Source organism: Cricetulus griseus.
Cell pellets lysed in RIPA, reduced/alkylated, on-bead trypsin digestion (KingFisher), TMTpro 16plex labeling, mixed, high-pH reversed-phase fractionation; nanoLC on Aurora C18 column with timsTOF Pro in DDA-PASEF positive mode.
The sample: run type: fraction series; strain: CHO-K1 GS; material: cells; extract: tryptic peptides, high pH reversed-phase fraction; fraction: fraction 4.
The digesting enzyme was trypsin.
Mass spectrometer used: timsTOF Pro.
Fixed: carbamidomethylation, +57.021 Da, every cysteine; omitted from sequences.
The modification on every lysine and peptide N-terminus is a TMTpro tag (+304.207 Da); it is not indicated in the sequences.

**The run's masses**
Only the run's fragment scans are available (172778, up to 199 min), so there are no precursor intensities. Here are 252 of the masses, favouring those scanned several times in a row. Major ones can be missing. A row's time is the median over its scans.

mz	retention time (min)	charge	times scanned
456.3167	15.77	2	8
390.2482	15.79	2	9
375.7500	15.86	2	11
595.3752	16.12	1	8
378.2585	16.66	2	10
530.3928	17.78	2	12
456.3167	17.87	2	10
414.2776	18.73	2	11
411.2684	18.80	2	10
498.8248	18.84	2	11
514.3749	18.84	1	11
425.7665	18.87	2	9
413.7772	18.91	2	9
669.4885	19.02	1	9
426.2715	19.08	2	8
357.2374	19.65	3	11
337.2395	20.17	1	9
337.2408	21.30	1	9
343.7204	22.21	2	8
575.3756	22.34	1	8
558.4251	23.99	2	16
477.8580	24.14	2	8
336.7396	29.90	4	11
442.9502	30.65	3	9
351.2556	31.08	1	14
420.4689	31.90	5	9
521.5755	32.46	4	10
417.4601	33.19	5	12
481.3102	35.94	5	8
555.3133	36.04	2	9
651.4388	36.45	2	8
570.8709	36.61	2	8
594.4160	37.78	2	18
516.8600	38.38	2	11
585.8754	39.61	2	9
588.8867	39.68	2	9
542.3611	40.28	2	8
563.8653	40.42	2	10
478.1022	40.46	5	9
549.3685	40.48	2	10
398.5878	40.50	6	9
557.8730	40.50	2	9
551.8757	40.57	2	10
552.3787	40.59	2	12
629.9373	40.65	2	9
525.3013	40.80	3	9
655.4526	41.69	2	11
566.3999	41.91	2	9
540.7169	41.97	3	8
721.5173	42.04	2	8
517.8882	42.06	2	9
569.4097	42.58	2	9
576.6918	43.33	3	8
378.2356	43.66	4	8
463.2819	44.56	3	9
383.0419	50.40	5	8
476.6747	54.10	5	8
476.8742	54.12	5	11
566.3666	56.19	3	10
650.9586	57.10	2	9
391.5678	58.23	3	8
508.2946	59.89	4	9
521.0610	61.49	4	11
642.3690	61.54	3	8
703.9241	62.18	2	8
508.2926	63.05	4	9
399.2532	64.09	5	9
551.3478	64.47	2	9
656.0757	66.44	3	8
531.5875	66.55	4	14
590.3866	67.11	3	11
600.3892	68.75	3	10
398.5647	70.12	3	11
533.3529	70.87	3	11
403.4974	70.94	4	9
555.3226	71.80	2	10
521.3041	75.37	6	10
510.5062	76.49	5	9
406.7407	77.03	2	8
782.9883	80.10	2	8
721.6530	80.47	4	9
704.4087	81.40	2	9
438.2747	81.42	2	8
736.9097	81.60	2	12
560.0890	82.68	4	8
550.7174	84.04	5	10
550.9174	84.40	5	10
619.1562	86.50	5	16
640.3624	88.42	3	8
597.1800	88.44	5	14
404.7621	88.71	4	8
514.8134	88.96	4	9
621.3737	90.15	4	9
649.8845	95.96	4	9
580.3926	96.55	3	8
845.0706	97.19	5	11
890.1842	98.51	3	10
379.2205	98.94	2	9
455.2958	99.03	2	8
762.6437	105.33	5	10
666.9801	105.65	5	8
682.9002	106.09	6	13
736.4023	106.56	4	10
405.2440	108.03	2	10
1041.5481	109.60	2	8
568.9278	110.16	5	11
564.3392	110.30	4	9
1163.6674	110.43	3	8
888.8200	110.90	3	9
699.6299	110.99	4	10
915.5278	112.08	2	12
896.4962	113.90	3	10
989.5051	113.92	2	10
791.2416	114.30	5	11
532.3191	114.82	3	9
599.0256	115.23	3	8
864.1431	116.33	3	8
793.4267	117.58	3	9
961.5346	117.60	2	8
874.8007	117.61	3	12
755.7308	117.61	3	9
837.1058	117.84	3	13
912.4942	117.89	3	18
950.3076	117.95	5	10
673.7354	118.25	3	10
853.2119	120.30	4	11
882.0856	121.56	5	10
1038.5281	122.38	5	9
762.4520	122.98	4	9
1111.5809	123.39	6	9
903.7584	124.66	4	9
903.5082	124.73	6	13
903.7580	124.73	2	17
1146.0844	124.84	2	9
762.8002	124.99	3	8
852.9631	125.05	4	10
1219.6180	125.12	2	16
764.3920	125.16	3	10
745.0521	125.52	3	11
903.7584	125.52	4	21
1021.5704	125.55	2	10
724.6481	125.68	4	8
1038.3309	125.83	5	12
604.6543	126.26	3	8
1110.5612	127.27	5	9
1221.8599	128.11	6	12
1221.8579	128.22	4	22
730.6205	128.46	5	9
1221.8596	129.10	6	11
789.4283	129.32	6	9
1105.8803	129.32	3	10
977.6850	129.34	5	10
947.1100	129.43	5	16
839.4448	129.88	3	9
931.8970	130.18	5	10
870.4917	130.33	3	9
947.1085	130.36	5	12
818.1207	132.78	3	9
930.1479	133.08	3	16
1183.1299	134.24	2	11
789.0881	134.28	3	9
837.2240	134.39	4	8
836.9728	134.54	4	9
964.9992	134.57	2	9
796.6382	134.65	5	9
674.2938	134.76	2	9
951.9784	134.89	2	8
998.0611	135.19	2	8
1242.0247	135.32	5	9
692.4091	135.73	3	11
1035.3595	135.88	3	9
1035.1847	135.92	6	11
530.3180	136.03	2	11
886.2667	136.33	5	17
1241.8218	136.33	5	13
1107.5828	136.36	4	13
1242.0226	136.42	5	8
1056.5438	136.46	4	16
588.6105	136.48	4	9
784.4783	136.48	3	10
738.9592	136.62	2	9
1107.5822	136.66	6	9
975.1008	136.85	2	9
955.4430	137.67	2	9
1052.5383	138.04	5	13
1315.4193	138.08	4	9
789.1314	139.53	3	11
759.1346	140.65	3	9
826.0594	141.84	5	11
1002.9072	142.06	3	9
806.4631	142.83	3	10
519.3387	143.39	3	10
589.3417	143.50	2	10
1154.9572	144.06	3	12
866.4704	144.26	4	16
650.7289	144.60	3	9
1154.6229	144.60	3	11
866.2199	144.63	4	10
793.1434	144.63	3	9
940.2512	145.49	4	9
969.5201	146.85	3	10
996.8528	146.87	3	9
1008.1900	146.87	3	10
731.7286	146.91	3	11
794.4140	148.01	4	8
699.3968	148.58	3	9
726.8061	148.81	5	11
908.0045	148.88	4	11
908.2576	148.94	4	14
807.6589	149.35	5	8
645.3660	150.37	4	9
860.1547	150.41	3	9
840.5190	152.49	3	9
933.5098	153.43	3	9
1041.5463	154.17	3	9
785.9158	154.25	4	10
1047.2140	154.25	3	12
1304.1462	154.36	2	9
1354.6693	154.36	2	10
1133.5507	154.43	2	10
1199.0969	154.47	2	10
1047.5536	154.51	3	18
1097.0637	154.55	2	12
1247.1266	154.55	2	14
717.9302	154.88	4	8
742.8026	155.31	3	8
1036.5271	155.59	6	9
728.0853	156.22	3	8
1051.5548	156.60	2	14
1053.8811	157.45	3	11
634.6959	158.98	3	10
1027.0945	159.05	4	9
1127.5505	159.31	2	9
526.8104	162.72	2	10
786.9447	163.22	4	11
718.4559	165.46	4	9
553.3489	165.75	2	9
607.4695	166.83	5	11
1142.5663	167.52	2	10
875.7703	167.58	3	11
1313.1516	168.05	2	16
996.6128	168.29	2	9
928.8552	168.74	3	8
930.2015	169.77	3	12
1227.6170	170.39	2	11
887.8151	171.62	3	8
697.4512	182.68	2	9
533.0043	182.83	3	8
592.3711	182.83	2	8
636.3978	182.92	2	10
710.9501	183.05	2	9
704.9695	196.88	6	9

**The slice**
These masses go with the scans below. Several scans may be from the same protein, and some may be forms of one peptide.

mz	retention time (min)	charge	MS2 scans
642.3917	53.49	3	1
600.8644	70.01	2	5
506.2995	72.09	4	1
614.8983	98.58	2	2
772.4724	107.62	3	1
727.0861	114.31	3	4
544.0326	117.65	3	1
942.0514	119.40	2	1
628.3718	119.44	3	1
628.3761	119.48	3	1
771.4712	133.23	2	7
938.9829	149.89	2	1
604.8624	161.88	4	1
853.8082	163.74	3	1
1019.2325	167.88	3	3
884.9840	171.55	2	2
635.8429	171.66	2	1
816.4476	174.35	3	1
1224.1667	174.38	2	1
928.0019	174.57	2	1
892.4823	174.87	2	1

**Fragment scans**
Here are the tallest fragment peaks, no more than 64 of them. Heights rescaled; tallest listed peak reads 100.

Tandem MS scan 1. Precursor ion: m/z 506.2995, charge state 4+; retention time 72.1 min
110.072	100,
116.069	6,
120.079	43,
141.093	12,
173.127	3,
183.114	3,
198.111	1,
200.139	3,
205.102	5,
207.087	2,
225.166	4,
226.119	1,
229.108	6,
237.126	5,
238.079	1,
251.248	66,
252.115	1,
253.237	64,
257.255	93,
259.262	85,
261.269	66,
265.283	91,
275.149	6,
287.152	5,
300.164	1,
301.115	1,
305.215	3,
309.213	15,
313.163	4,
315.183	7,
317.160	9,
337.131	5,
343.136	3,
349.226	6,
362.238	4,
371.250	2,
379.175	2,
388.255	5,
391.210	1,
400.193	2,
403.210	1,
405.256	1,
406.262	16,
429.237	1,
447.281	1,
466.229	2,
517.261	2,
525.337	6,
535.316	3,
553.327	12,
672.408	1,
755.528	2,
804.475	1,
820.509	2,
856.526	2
What it could be: none found

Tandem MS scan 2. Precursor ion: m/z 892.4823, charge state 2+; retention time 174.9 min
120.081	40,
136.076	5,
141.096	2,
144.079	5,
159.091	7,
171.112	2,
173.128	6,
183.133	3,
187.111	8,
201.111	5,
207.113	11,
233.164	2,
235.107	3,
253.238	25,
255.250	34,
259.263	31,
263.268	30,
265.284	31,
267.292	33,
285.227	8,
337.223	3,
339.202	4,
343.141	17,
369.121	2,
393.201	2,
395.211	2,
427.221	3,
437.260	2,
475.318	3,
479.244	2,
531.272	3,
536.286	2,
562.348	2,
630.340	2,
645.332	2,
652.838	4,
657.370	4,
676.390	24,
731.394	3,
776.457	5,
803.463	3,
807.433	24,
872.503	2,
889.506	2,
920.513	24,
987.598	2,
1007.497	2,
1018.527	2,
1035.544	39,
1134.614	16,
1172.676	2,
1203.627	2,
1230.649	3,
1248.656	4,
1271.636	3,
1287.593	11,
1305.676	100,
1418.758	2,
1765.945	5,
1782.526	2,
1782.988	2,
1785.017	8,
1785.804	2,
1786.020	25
What it could be:
#1 GISNMLDVNGLFSL, secure
Ions assigned: b2 +GI (475.318), b3 +S (562.348), b4 +N (676.390), b5 +M (807.433), b6 +L (920.513), b7 +D (1035.544), b8 +V (1134.614), b9 +N (1248.656), b10 +G (1305.676), b11 +L (1418.758), b9-H2O (1230.649), internal-GL (171.112), internal-FS-CO (207.113), internal-FS (235.107), immonium F (120.081)

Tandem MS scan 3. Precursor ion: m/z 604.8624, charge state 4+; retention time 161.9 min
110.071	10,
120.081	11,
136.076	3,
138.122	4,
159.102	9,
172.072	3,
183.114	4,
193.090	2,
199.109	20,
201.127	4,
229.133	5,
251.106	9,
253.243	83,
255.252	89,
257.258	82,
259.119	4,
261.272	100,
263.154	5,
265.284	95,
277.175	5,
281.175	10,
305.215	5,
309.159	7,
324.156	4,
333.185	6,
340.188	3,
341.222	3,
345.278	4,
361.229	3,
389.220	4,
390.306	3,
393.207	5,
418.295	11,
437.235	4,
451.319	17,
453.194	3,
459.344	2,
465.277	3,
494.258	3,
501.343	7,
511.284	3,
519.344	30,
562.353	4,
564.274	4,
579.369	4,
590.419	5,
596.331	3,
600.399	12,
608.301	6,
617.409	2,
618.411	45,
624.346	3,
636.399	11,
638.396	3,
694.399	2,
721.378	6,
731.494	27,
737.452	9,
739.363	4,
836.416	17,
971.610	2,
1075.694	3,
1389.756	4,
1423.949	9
What it could be:
#1 LTVLPPELGNLDLTGQK, secure
Ions assigned: y1 +K (451.319), y2 +Q (579.369), y3 +G (636.399), y4 +T (737.452), b1 +L (418.295), b2 +T (519.344), b3 +V (618.411), b4 +L (731.494), y2-NH3 (562.353), b2-H2O (501.343), b3-H2O (600.399), a1 (390.306), a3 (590.419), internal-PPE (324.156), internal-PEL (340.188), internal-LPPE (437.235), internal-PPELG (494.258), internal-PPELGN (608.301), cleaved tag (305.215)

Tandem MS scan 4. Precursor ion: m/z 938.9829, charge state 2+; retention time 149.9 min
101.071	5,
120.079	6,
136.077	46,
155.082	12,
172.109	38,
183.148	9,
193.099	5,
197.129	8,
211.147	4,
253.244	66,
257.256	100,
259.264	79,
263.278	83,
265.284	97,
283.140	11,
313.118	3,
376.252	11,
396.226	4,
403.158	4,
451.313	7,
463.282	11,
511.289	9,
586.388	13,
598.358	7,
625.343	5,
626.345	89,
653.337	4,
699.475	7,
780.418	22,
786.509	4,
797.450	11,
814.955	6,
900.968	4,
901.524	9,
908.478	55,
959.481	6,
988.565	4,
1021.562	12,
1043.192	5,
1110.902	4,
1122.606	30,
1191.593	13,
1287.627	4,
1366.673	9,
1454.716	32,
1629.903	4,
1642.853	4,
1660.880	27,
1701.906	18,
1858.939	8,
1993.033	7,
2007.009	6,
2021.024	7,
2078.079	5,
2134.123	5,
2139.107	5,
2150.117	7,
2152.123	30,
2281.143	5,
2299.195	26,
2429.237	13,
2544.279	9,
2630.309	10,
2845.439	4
What it could be: unknown

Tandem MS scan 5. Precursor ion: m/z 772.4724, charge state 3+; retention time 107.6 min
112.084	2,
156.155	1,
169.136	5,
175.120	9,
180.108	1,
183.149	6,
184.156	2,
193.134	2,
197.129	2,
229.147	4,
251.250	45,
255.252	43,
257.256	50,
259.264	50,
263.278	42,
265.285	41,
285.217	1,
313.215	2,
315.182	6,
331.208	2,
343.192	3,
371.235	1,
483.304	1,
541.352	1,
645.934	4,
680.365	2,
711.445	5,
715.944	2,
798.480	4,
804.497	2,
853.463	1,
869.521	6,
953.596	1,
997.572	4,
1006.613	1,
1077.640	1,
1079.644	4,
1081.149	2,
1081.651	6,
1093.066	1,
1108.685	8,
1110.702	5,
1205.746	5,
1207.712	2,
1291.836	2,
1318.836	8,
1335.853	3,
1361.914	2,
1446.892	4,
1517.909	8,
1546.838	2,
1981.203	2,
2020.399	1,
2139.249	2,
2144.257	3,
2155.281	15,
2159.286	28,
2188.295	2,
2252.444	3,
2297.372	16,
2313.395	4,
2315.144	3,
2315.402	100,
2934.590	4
What it could be:
#1 KVTGNPLQASPVALGVR, probable
Ions assigned: y1 +R (175.120), y3 +GV (331.208), y7 (711.445), y8 +S (798.480), y9 +A (869.521), y10 +Q (997.572), y12 +PL (1207.712), b5 (1108.685), b6 +P (1205.746), b7 +L (1318.836), b8 +Q (1446.892), b9 +A (1517.909), precursor (2315.402)

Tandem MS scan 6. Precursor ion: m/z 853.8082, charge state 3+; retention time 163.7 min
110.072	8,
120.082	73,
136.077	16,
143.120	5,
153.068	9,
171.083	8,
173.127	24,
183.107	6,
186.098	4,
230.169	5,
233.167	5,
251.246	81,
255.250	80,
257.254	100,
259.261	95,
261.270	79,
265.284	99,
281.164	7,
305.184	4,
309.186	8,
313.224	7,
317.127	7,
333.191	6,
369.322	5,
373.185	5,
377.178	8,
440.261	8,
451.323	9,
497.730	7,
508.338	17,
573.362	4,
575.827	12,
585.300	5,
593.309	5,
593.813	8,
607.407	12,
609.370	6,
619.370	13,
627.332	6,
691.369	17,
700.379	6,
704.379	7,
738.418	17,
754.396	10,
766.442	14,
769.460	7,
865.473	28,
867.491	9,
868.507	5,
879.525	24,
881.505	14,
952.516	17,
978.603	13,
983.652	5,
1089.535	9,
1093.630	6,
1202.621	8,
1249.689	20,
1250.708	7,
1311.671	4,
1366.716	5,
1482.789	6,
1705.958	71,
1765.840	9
What it could be: unidentified
Part of the spectrum fits: VSQFLVDGVCTVANCVGK, 3+, precursor 854.46. Ions: y1 (451.323), y2 (508.338), y3 (607.407), b3 (619.370), b4 (766.442), b5 (879.525), y6 (952.516)

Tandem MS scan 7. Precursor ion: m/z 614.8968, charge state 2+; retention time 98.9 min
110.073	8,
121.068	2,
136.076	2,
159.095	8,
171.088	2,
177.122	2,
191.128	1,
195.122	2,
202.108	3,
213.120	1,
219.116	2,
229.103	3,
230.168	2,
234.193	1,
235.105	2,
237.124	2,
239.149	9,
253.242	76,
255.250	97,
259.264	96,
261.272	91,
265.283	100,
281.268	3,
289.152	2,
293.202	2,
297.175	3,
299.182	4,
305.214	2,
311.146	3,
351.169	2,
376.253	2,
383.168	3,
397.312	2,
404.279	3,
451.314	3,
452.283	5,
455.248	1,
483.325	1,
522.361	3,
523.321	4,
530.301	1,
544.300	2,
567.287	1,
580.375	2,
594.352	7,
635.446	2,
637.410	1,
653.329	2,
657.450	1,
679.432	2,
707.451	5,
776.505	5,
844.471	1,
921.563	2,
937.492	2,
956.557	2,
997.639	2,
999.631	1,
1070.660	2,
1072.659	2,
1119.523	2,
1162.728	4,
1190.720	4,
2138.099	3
What it could be: none found

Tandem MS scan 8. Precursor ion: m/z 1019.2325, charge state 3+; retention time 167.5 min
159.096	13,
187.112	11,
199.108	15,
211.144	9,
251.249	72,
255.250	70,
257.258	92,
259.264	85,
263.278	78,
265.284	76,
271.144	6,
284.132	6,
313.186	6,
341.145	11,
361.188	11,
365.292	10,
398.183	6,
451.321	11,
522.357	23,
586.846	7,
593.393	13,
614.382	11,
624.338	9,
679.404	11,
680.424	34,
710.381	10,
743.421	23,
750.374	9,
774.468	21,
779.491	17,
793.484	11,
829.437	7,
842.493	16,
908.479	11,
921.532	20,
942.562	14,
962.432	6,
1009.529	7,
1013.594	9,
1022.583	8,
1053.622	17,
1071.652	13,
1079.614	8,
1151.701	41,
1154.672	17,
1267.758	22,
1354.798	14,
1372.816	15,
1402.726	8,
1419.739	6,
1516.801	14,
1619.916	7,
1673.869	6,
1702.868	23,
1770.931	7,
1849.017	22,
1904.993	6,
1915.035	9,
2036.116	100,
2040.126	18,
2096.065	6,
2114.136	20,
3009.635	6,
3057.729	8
What it could be:
#1 ELVFQTGPENPWLVQAYVSAAK, secure
Ions assigned: y1 +K (451.321), y2 +A (522.357), y3 +A (593.393), y4 +S (680.424), y5 +V (779.491), y6 +Y (942.562), y7 +A (1013.594), b4 (793.484), b5 +Q (921.532), b6 +T (1022.583), b7 +G (1079.614), b10 +PEN (1419.739), b11 +P (1516.801), b12 +W (1702.868), b14 +LV (1915.035), b16 +QA (2114.136), y12-NH3 (1619.916), b10-NH3 (1402.726)
Probable second peptide in the scan: ATPLSPTVTLSMSTDVPLVVEYK, 3+, precursor 1019.57. Ions: y2 (614.382), y3 (743.421), b5 (774.468), y4 (842.493), y7 (1151.701)

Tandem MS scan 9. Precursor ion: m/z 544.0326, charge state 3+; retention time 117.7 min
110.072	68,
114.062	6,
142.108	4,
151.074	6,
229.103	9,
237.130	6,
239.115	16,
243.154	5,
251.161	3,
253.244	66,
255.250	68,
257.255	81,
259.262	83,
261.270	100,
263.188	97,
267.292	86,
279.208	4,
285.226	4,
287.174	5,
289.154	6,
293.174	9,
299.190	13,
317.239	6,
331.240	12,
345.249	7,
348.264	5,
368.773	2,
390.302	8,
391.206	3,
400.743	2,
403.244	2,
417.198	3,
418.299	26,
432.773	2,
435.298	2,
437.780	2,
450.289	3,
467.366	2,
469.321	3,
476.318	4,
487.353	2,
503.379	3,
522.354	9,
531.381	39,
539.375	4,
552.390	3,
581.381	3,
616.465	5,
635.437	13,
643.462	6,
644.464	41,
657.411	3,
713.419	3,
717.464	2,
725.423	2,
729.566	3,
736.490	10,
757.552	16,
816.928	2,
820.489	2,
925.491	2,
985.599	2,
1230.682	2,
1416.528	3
What it could be:
#1 IILIHTLAK, secure
Ions assigned: y2 +AK (522.354), y3 +L (635.437), y4 +T (736.490), b1 +I (418.299), b2 +I (531.381), b3 +L (644.464), b4 +I (757.552), b8-H2O(2+) (581.381), a1 (390.302), a2 (503.379), a3 (616.465), immonium H (110.072)

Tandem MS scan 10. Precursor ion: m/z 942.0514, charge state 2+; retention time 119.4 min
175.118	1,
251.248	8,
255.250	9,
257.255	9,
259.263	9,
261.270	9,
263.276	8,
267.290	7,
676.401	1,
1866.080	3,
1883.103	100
What it could be:
#1 VTGNPLQASPVALGVR, uncertain
Ions assigned: y1 +R (175.118), b4 (676.401), precursor (1883.103)

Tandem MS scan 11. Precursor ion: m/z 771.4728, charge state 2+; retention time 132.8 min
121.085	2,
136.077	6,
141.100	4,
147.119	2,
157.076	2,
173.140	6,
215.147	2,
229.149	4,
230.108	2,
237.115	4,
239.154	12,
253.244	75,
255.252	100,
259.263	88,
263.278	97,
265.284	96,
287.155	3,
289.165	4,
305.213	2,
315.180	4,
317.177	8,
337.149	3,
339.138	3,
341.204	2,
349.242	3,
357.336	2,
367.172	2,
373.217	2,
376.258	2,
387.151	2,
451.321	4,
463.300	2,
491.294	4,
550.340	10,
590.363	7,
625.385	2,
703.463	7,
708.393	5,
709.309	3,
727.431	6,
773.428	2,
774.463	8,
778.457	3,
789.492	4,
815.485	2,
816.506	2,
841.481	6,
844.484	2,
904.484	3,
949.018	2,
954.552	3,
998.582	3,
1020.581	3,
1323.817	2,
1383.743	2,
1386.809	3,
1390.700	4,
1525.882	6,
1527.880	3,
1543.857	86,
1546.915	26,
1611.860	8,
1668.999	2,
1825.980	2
What it could be: unknown

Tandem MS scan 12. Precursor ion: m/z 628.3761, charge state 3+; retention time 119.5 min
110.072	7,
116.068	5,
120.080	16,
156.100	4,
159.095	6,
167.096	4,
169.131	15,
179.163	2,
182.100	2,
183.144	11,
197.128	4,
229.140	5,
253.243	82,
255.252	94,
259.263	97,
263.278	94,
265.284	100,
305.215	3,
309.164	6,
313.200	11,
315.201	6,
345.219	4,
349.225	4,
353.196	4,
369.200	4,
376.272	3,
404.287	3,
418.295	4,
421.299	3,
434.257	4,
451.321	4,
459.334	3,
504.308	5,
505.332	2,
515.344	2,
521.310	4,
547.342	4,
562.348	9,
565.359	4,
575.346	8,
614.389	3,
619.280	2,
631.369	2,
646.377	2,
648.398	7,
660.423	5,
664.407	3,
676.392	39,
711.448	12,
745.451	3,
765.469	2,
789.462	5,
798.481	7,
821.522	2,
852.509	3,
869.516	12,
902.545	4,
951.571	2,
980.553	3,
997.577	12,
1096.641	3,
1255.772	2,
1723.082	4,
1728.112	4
Against scan 5, this peptide measures about 432.29 Da lighter. Recurring here: that scan's y7, y8, y9 and y10. Moved by the same mass: that scan's b5 to 676.392 (b4 here).
What it could be:
#1 VTGNPLQASPVALGVR, probable
Ions assigned: y6 (614.389), y7 +P (711.448), y8 +S (798.481), y9 +A (869.516), y10 +Q (997.577), b1 +V (404.287), b2 +T (505.332), b3 +G (562.348), b4 +N (676.392), y10-NH3 (980.553), a4 (648.398), cleaved tag (305.215)

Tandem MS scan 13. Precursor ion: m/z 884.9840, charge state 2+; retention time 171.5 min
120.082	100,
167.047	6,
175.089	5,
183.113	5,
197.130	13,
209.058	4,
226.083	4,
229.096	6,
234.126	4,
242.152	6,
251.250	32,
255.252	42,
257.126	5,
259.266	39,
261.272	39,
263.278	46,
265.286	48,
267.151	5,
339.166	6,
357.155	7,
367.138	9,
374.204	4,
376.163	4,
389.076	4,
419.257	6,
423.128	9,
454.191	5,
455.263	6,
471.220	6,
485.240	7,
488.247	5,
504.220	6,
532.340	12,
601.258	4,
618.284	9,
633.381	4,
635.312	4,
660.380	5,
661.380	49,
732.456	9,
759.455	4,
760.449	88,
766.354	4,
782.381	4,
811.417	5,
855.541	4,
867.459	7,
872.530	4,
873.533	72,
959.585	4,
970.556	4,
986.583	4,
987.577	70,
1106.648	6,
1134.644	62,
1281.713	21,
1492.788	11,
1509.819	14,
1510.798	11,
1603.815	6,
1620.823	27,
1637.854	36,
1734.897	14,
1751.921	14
What it could be:
#1 NLEVLNFFNNQI, secure
Ions assigned: y3 +NQI (374.204), y4 +N (488.247), y5 +F (635.312), y6 +F (782.381), b1 +N (419.257), b2 +L (532.340), b3 +E (661.380), b4 +V (760.449), b5 +L (873.533), b6 +N (987.577), b7 +F (1134.644), b8 +F (1281.713), b11 +NNQ (1637.854), y4-NH3 (471.220), y5-NH3 (618.284), b6-NH3 (970.556), b11-NH3 (1620.823), a3 (633.381), a4 (732.456), a6 (959.585), a7 (1106.648), internal-FNN (376.163), internal-FNNQ (504.220), immonium F (120.082)

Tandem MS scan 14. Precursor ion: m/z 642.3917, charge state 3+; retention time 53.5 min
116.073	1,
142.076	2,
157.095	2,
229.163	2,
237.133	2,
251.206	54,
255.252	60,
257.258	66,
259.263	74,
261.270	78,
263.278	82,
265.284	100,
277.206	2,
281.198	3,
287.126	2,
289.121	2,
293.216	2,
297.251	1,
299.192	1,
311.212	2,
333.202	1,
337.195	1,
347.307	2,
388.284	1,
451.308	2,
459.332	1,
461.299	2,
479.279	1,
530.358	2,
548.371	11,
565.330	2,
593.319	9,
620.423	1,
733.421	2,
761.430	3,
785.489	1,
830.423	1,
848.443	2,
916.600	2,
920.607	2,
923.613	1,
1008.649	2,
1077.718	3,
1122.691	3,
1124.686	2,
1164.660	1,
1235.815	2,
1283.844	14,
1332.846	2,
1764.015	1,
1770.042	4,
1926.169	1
What it could be:
#1 SSNPASPKPK, favoured
Ions assigned: y2 +PK (548.371), y4 +PK (1077.718), y7 +PAS (1332.846), b2 +SS (479.279), b3 +N (593.319), b6 +PAS (848.443), y2-H2O (530.358), b6-H2O (830.423), a3 (565.330)

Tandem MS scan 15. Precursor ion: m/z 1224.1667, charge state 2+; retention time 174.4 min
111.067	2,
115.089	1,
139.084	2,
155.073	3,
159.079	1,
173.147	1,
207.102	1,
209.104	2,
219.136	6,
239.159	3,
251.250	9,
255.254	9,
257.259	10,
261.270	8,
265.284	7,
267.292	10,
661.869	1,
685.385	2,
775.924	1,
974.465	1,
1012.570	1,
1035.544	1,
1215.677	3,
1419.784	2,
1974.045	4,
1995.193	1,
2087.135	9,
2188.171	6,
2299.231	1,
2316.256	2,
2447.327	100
What it could be:
#1 GISNMLDVNGLFSLAHITQL, favoured
Ions assigned: b7 (1035.544), b16 (1974.045), b17 +I (2087.135), b18 +T (2188.171), b19 +Q (2316.256), b19-NH3 (2299.231), precursor-NH3(2+) (1215.677), precursor (2447.327)

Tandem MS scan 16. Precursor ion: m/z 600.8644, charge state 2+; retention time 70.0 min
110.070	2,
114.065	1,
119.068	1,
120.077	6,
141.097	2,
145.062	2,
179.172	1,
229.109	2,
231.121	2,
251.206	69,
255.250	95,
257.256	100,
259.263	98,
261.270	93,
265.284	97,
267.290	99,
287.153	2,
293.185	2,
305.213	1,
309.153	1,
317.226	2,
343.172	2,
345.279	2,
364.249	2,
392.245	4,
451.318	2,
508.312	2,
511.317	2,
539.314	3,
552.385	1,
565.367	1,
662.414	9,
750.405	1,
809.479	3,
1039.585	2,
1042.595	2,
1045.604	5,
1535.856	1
What it could be: no peptide assigned

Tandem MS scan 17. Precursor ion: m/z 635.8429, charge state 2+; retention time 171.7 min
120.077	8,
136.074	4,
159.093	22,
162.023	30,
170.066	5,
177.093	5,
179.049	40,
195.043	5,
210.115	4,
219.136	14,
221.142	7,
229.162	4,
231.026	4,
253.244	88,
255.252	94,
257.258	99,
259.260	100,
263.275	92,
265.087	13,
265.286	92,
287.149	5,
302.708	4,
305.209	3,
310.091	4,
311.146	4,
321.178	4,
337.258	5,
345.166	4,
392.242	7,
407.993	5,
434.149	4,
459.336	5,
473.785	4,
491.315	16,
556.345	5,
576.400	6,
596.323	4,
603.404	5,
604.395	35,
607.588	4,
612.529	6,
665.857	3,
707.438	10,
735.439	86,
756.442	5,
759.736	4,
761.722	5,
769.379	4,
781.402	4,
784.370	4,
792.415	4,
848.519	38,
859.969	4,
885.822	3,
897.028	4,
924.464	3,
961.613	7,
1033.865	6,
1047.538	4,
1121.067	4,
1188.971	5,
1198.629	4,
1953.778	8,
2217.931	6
What it could be:
#1 SVLMLIMC, probable
Ions assigned: y1 +C (179.049), y2 +M (310.091), b1 +S (392.242), b2 +V (491.315), b3 +L (604.395), b4 +M (735.439), b5 +L (848.519), b6 +I (961.613), a3 (576.400)

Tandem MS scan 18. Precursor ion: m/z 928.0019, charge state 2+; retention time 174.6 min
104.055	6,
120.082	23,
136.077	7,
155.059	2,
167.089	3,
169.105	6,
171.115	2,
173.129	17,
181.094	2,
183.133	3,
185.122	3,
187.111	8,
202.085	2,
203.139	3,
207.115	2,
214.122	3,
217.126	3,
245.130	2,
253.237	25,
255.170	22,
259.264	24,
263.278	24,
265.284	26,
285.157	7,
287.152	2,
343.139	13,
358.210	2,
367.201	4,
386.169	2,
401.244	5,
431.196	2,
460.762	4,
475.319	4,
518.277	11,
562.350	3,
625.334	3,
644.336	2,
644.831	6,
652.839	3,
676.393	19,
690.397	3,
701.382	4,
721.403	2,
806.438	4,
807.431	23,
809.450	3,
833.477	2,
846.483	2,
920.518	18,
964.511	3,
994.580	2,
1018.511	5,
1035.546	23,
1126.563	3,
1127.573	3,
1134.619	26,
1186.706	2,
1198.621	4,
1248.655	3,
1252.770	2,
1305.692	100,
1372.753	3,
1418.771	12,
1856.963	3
Compared with scan 2, the neutral mass is about 71.04 Da heavier. Recurring here: scan 2's b3, b4, b5, b6, b7, b8, b9 and b11.
What it could be:
#1 GISNMLDVNGLFSLA, secure
Ions assigned: y2 +LA (203.139), b2 +GI (475.319), b3 +S (562.350), b4 +N (676.393), b5 +M (807.431), b6 +L (920.518), b7 +D (1035.546), b8 +V (1134.619), b9 +N (1248.655), b11 +GL (1418.771), b7-NH3 (1018.511), internal-ML (245.130), internal-NGL (285.157), internal-DVNG (386.169), immonium M (104.055), immonium F (120.082)

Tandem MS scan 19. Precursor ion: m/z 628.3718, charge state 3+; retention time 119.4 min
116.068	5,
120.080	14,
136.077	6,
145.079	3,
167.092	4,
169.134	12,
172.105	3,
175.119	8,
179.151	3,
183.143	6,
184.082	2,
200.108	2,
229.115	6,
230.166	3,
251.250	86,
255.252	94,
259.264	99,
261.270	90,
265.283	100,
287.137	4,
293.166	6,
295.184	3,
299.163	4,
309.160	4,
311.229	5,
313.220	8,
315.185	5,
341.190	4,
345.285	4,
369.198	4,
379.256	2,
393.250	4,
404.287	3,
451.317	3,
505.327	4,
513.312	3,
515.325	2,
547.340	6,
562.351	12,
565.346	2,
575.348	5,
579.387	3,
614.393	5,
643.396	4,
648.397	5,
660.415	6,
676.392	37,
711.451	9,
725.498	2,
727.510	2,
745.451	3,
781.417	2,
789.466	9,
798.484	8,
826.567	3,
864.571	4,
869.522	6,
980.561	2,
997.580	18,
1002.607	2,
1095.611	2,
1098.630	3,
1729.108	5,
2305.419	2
Same precursor as scan 12 and at about the same time. Shared peaks include scan 12's b2, b3, b4, y6, y7, y8, y9 and y10.
What it could be:
#1 VTGNPLQASPVALGVR, probable
Ions assigned: y1 +R (175.119), y5 (515.325), y6 +V (614.393), y7 +P (711.451), y8 +S (798.484), y9 +A (869.522), y10 +Q (997.580), b1 +V (404.287), b2 +T (505.327), b3 +G (562.351), b4 +N (676.392), y10-NH3 (980.561), a4 (648.397)

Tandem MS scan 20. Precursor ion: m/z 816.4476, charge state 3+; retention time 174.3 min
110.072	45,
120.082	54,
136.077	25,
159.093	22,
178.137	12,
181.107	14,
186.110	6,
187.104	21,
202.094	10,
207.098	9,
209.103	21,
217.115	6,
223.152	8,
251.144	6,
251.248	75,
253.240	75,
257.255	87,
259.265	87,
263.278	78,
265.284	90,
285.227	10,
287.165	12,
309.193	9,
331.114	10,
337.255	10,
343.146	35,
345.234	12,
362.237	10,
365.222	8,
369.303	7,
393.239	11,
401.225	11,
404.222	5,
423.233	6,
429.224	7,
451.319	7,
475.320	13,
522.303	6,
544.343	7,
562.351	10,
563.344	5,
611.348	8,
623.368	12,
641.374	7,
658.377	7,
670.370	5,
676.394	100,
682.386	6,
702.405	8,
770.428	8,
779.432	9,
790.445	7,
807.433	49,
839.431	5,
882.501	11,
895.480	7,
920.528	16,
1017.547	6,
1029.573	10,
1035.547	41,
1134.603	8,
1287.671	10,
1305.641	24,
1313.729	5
Compared with scan 18, this peptide measures about 592.33 Da heavier. Recurring here: that scan's b2, b3, b4, b5, b6, b7 and b8.
What it could be:
#1 GISNMLDVNGLFSLAHITQL, secure
Ions assigned: y5 (611.348), y6 +A (682.386), y8 +SL (882.501), y9 +F (1029.573), y12 +NGL (1313.729), b1 +G (362.237), b2 +I (475.320), b3 +S (562.351), b4 +N (676.394), b5 +M (807.433), b6 +L (920.528), b7 +D (1035.547), b8 +V (1134.603), b3-H2O (544.343), b4-H2O (658.377), b7-H2O (1017.547), b10-H2O (1287.671), internal-AHIT (423.233), immonium H (110.072), immonium F (120.082)

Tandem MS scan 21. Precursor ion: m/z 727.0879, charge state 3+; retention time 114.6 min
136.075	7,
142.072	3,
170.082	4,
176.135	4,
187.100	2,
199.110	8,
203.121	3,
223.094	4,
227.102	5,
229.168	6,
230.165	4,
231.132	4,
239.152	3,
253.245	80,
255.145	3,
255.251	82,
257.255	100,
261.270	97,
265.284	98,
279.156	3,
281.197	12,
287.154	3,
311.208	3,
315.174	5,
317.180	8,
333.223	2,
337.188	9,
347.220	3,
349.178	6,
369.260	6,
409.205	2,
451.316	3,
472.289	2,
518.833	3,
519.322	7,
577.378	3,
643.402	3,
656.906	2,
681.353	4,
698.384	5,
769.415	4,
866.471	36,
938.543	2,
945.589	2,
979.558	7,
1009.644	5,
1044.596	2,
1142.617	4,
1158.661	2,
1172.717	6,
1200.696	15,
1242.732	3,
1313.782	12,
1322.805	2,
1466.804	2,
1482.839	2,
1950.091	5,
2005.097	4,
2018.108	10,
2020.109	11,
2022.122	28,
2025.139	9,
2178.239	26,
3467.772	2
What it could be:
#1 KNWYLPAPEISPR, probable
Ions assigned: y4 (472.289), y6 +PE (698.384), y7 +A (769.415), y8 +P (866.471), y9 +L (979.558), y10 +Y (1142.617), b1(2+) +K (369.260), b3(2+) +NW (519.322), b4 +Y (1200.696), b5 +L (1313.782), y2-NH3 (255.145), y6-NH3 (681.353), a3 (1009.644), immonium Y (136.075)

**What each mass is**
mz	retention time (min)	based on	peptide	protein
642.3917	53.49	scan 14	SSNPASPKPK (uncertain)	Endoplasmic reticulum metallopeptidase 1 (A0A061I5Q7), if the peptide is right
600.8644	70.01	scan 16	unknown	-
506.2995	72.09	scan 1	unknown	-
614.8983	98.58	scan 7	unknown	-
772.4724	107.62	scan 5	KVTGNPLQASPVALGVR	Activator of 90 kDa heat shock protein ATPase-like 2 (G3I8E0)
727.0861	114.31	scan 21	KNWYLPAPEISPR	Endoplasmic reticulum metallopeptidase 1 (A0A061I5Q7)
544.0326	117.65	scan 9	IILIHTLAK	Endoplasmic reticulum metallopeptidase 1 (A0A061I5Q7)
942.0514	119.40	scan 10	VTGNPLQASPVALGVR (uncertain)	Activator of 90 kDa heat shock protein ATPase-like 2 (G3I8E0), if the peptide is right
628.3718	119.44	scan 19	VTGNPLQASPVALGVR	Activator of 90 kDa heat shock protein ATPase-like 2 (G3I8E0)
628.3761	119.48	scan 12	VTGNPLQASPVALGVR	Activator of 90 kDa heat shock protein ATPase-like 2 (G3I8E0)
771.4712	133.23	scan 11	unknown	-
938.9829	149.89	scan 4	unknown	-
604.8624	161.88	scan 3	LTVLPPELGNLDLTGQK	Rsu1
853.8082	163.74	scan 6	unknown	-
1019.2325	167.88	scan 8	ELVFQTGPENPWLVQAYVSAAK	Endoplasmic reticulum metallopeptidase 1 (A0A061I5Q7)
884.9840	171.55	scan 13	NLEVLNFFNNQI	Rsu1
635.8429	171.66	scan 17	SVLMLIMC	DNA/RNA helicase, DEAD/DEAH box type containing protein (A0A061I2H3)
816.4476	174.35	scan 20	GISNMLDVNGLFSLAHITQL	Rsu1
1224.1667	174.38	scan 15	GISNMLDVNGLFSLAHITQL (uncertain)	Rsu1, if the peptide is right
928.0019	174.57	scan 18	GISNMLDVNGLFSLA	Rsu1
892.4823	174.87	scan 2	GISNMLDVNGLFSL	Rsu1

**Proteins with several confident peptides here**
- Scans 2, 3, 13, 18 and 20: 5 peptides of Ras suppressor protein 1 (Rsu1, G3HN65). These scans cover residues 26-45, 64-75 and 192-208 of its 277 residues. Scan 15 may belong here too.
- Scans 5, 12 and 19: 2 peptides of Activator of 90 kDa heat shock protein ATPase-like 2 (H671_1g3231, G3I8E0). These scans cover residues 174-190 of its 325 residues. Scan 10 may belong here too.
- Scans 8, 9 and 21: 3 peptides of Endoplasmic reticulum metallopeptidase 1 (H671_3g11312, A0A061I5Q7). These scans cover residues 309-330, 526-534 and 781-793 of its 928 residues. Scan 14 may belong here too.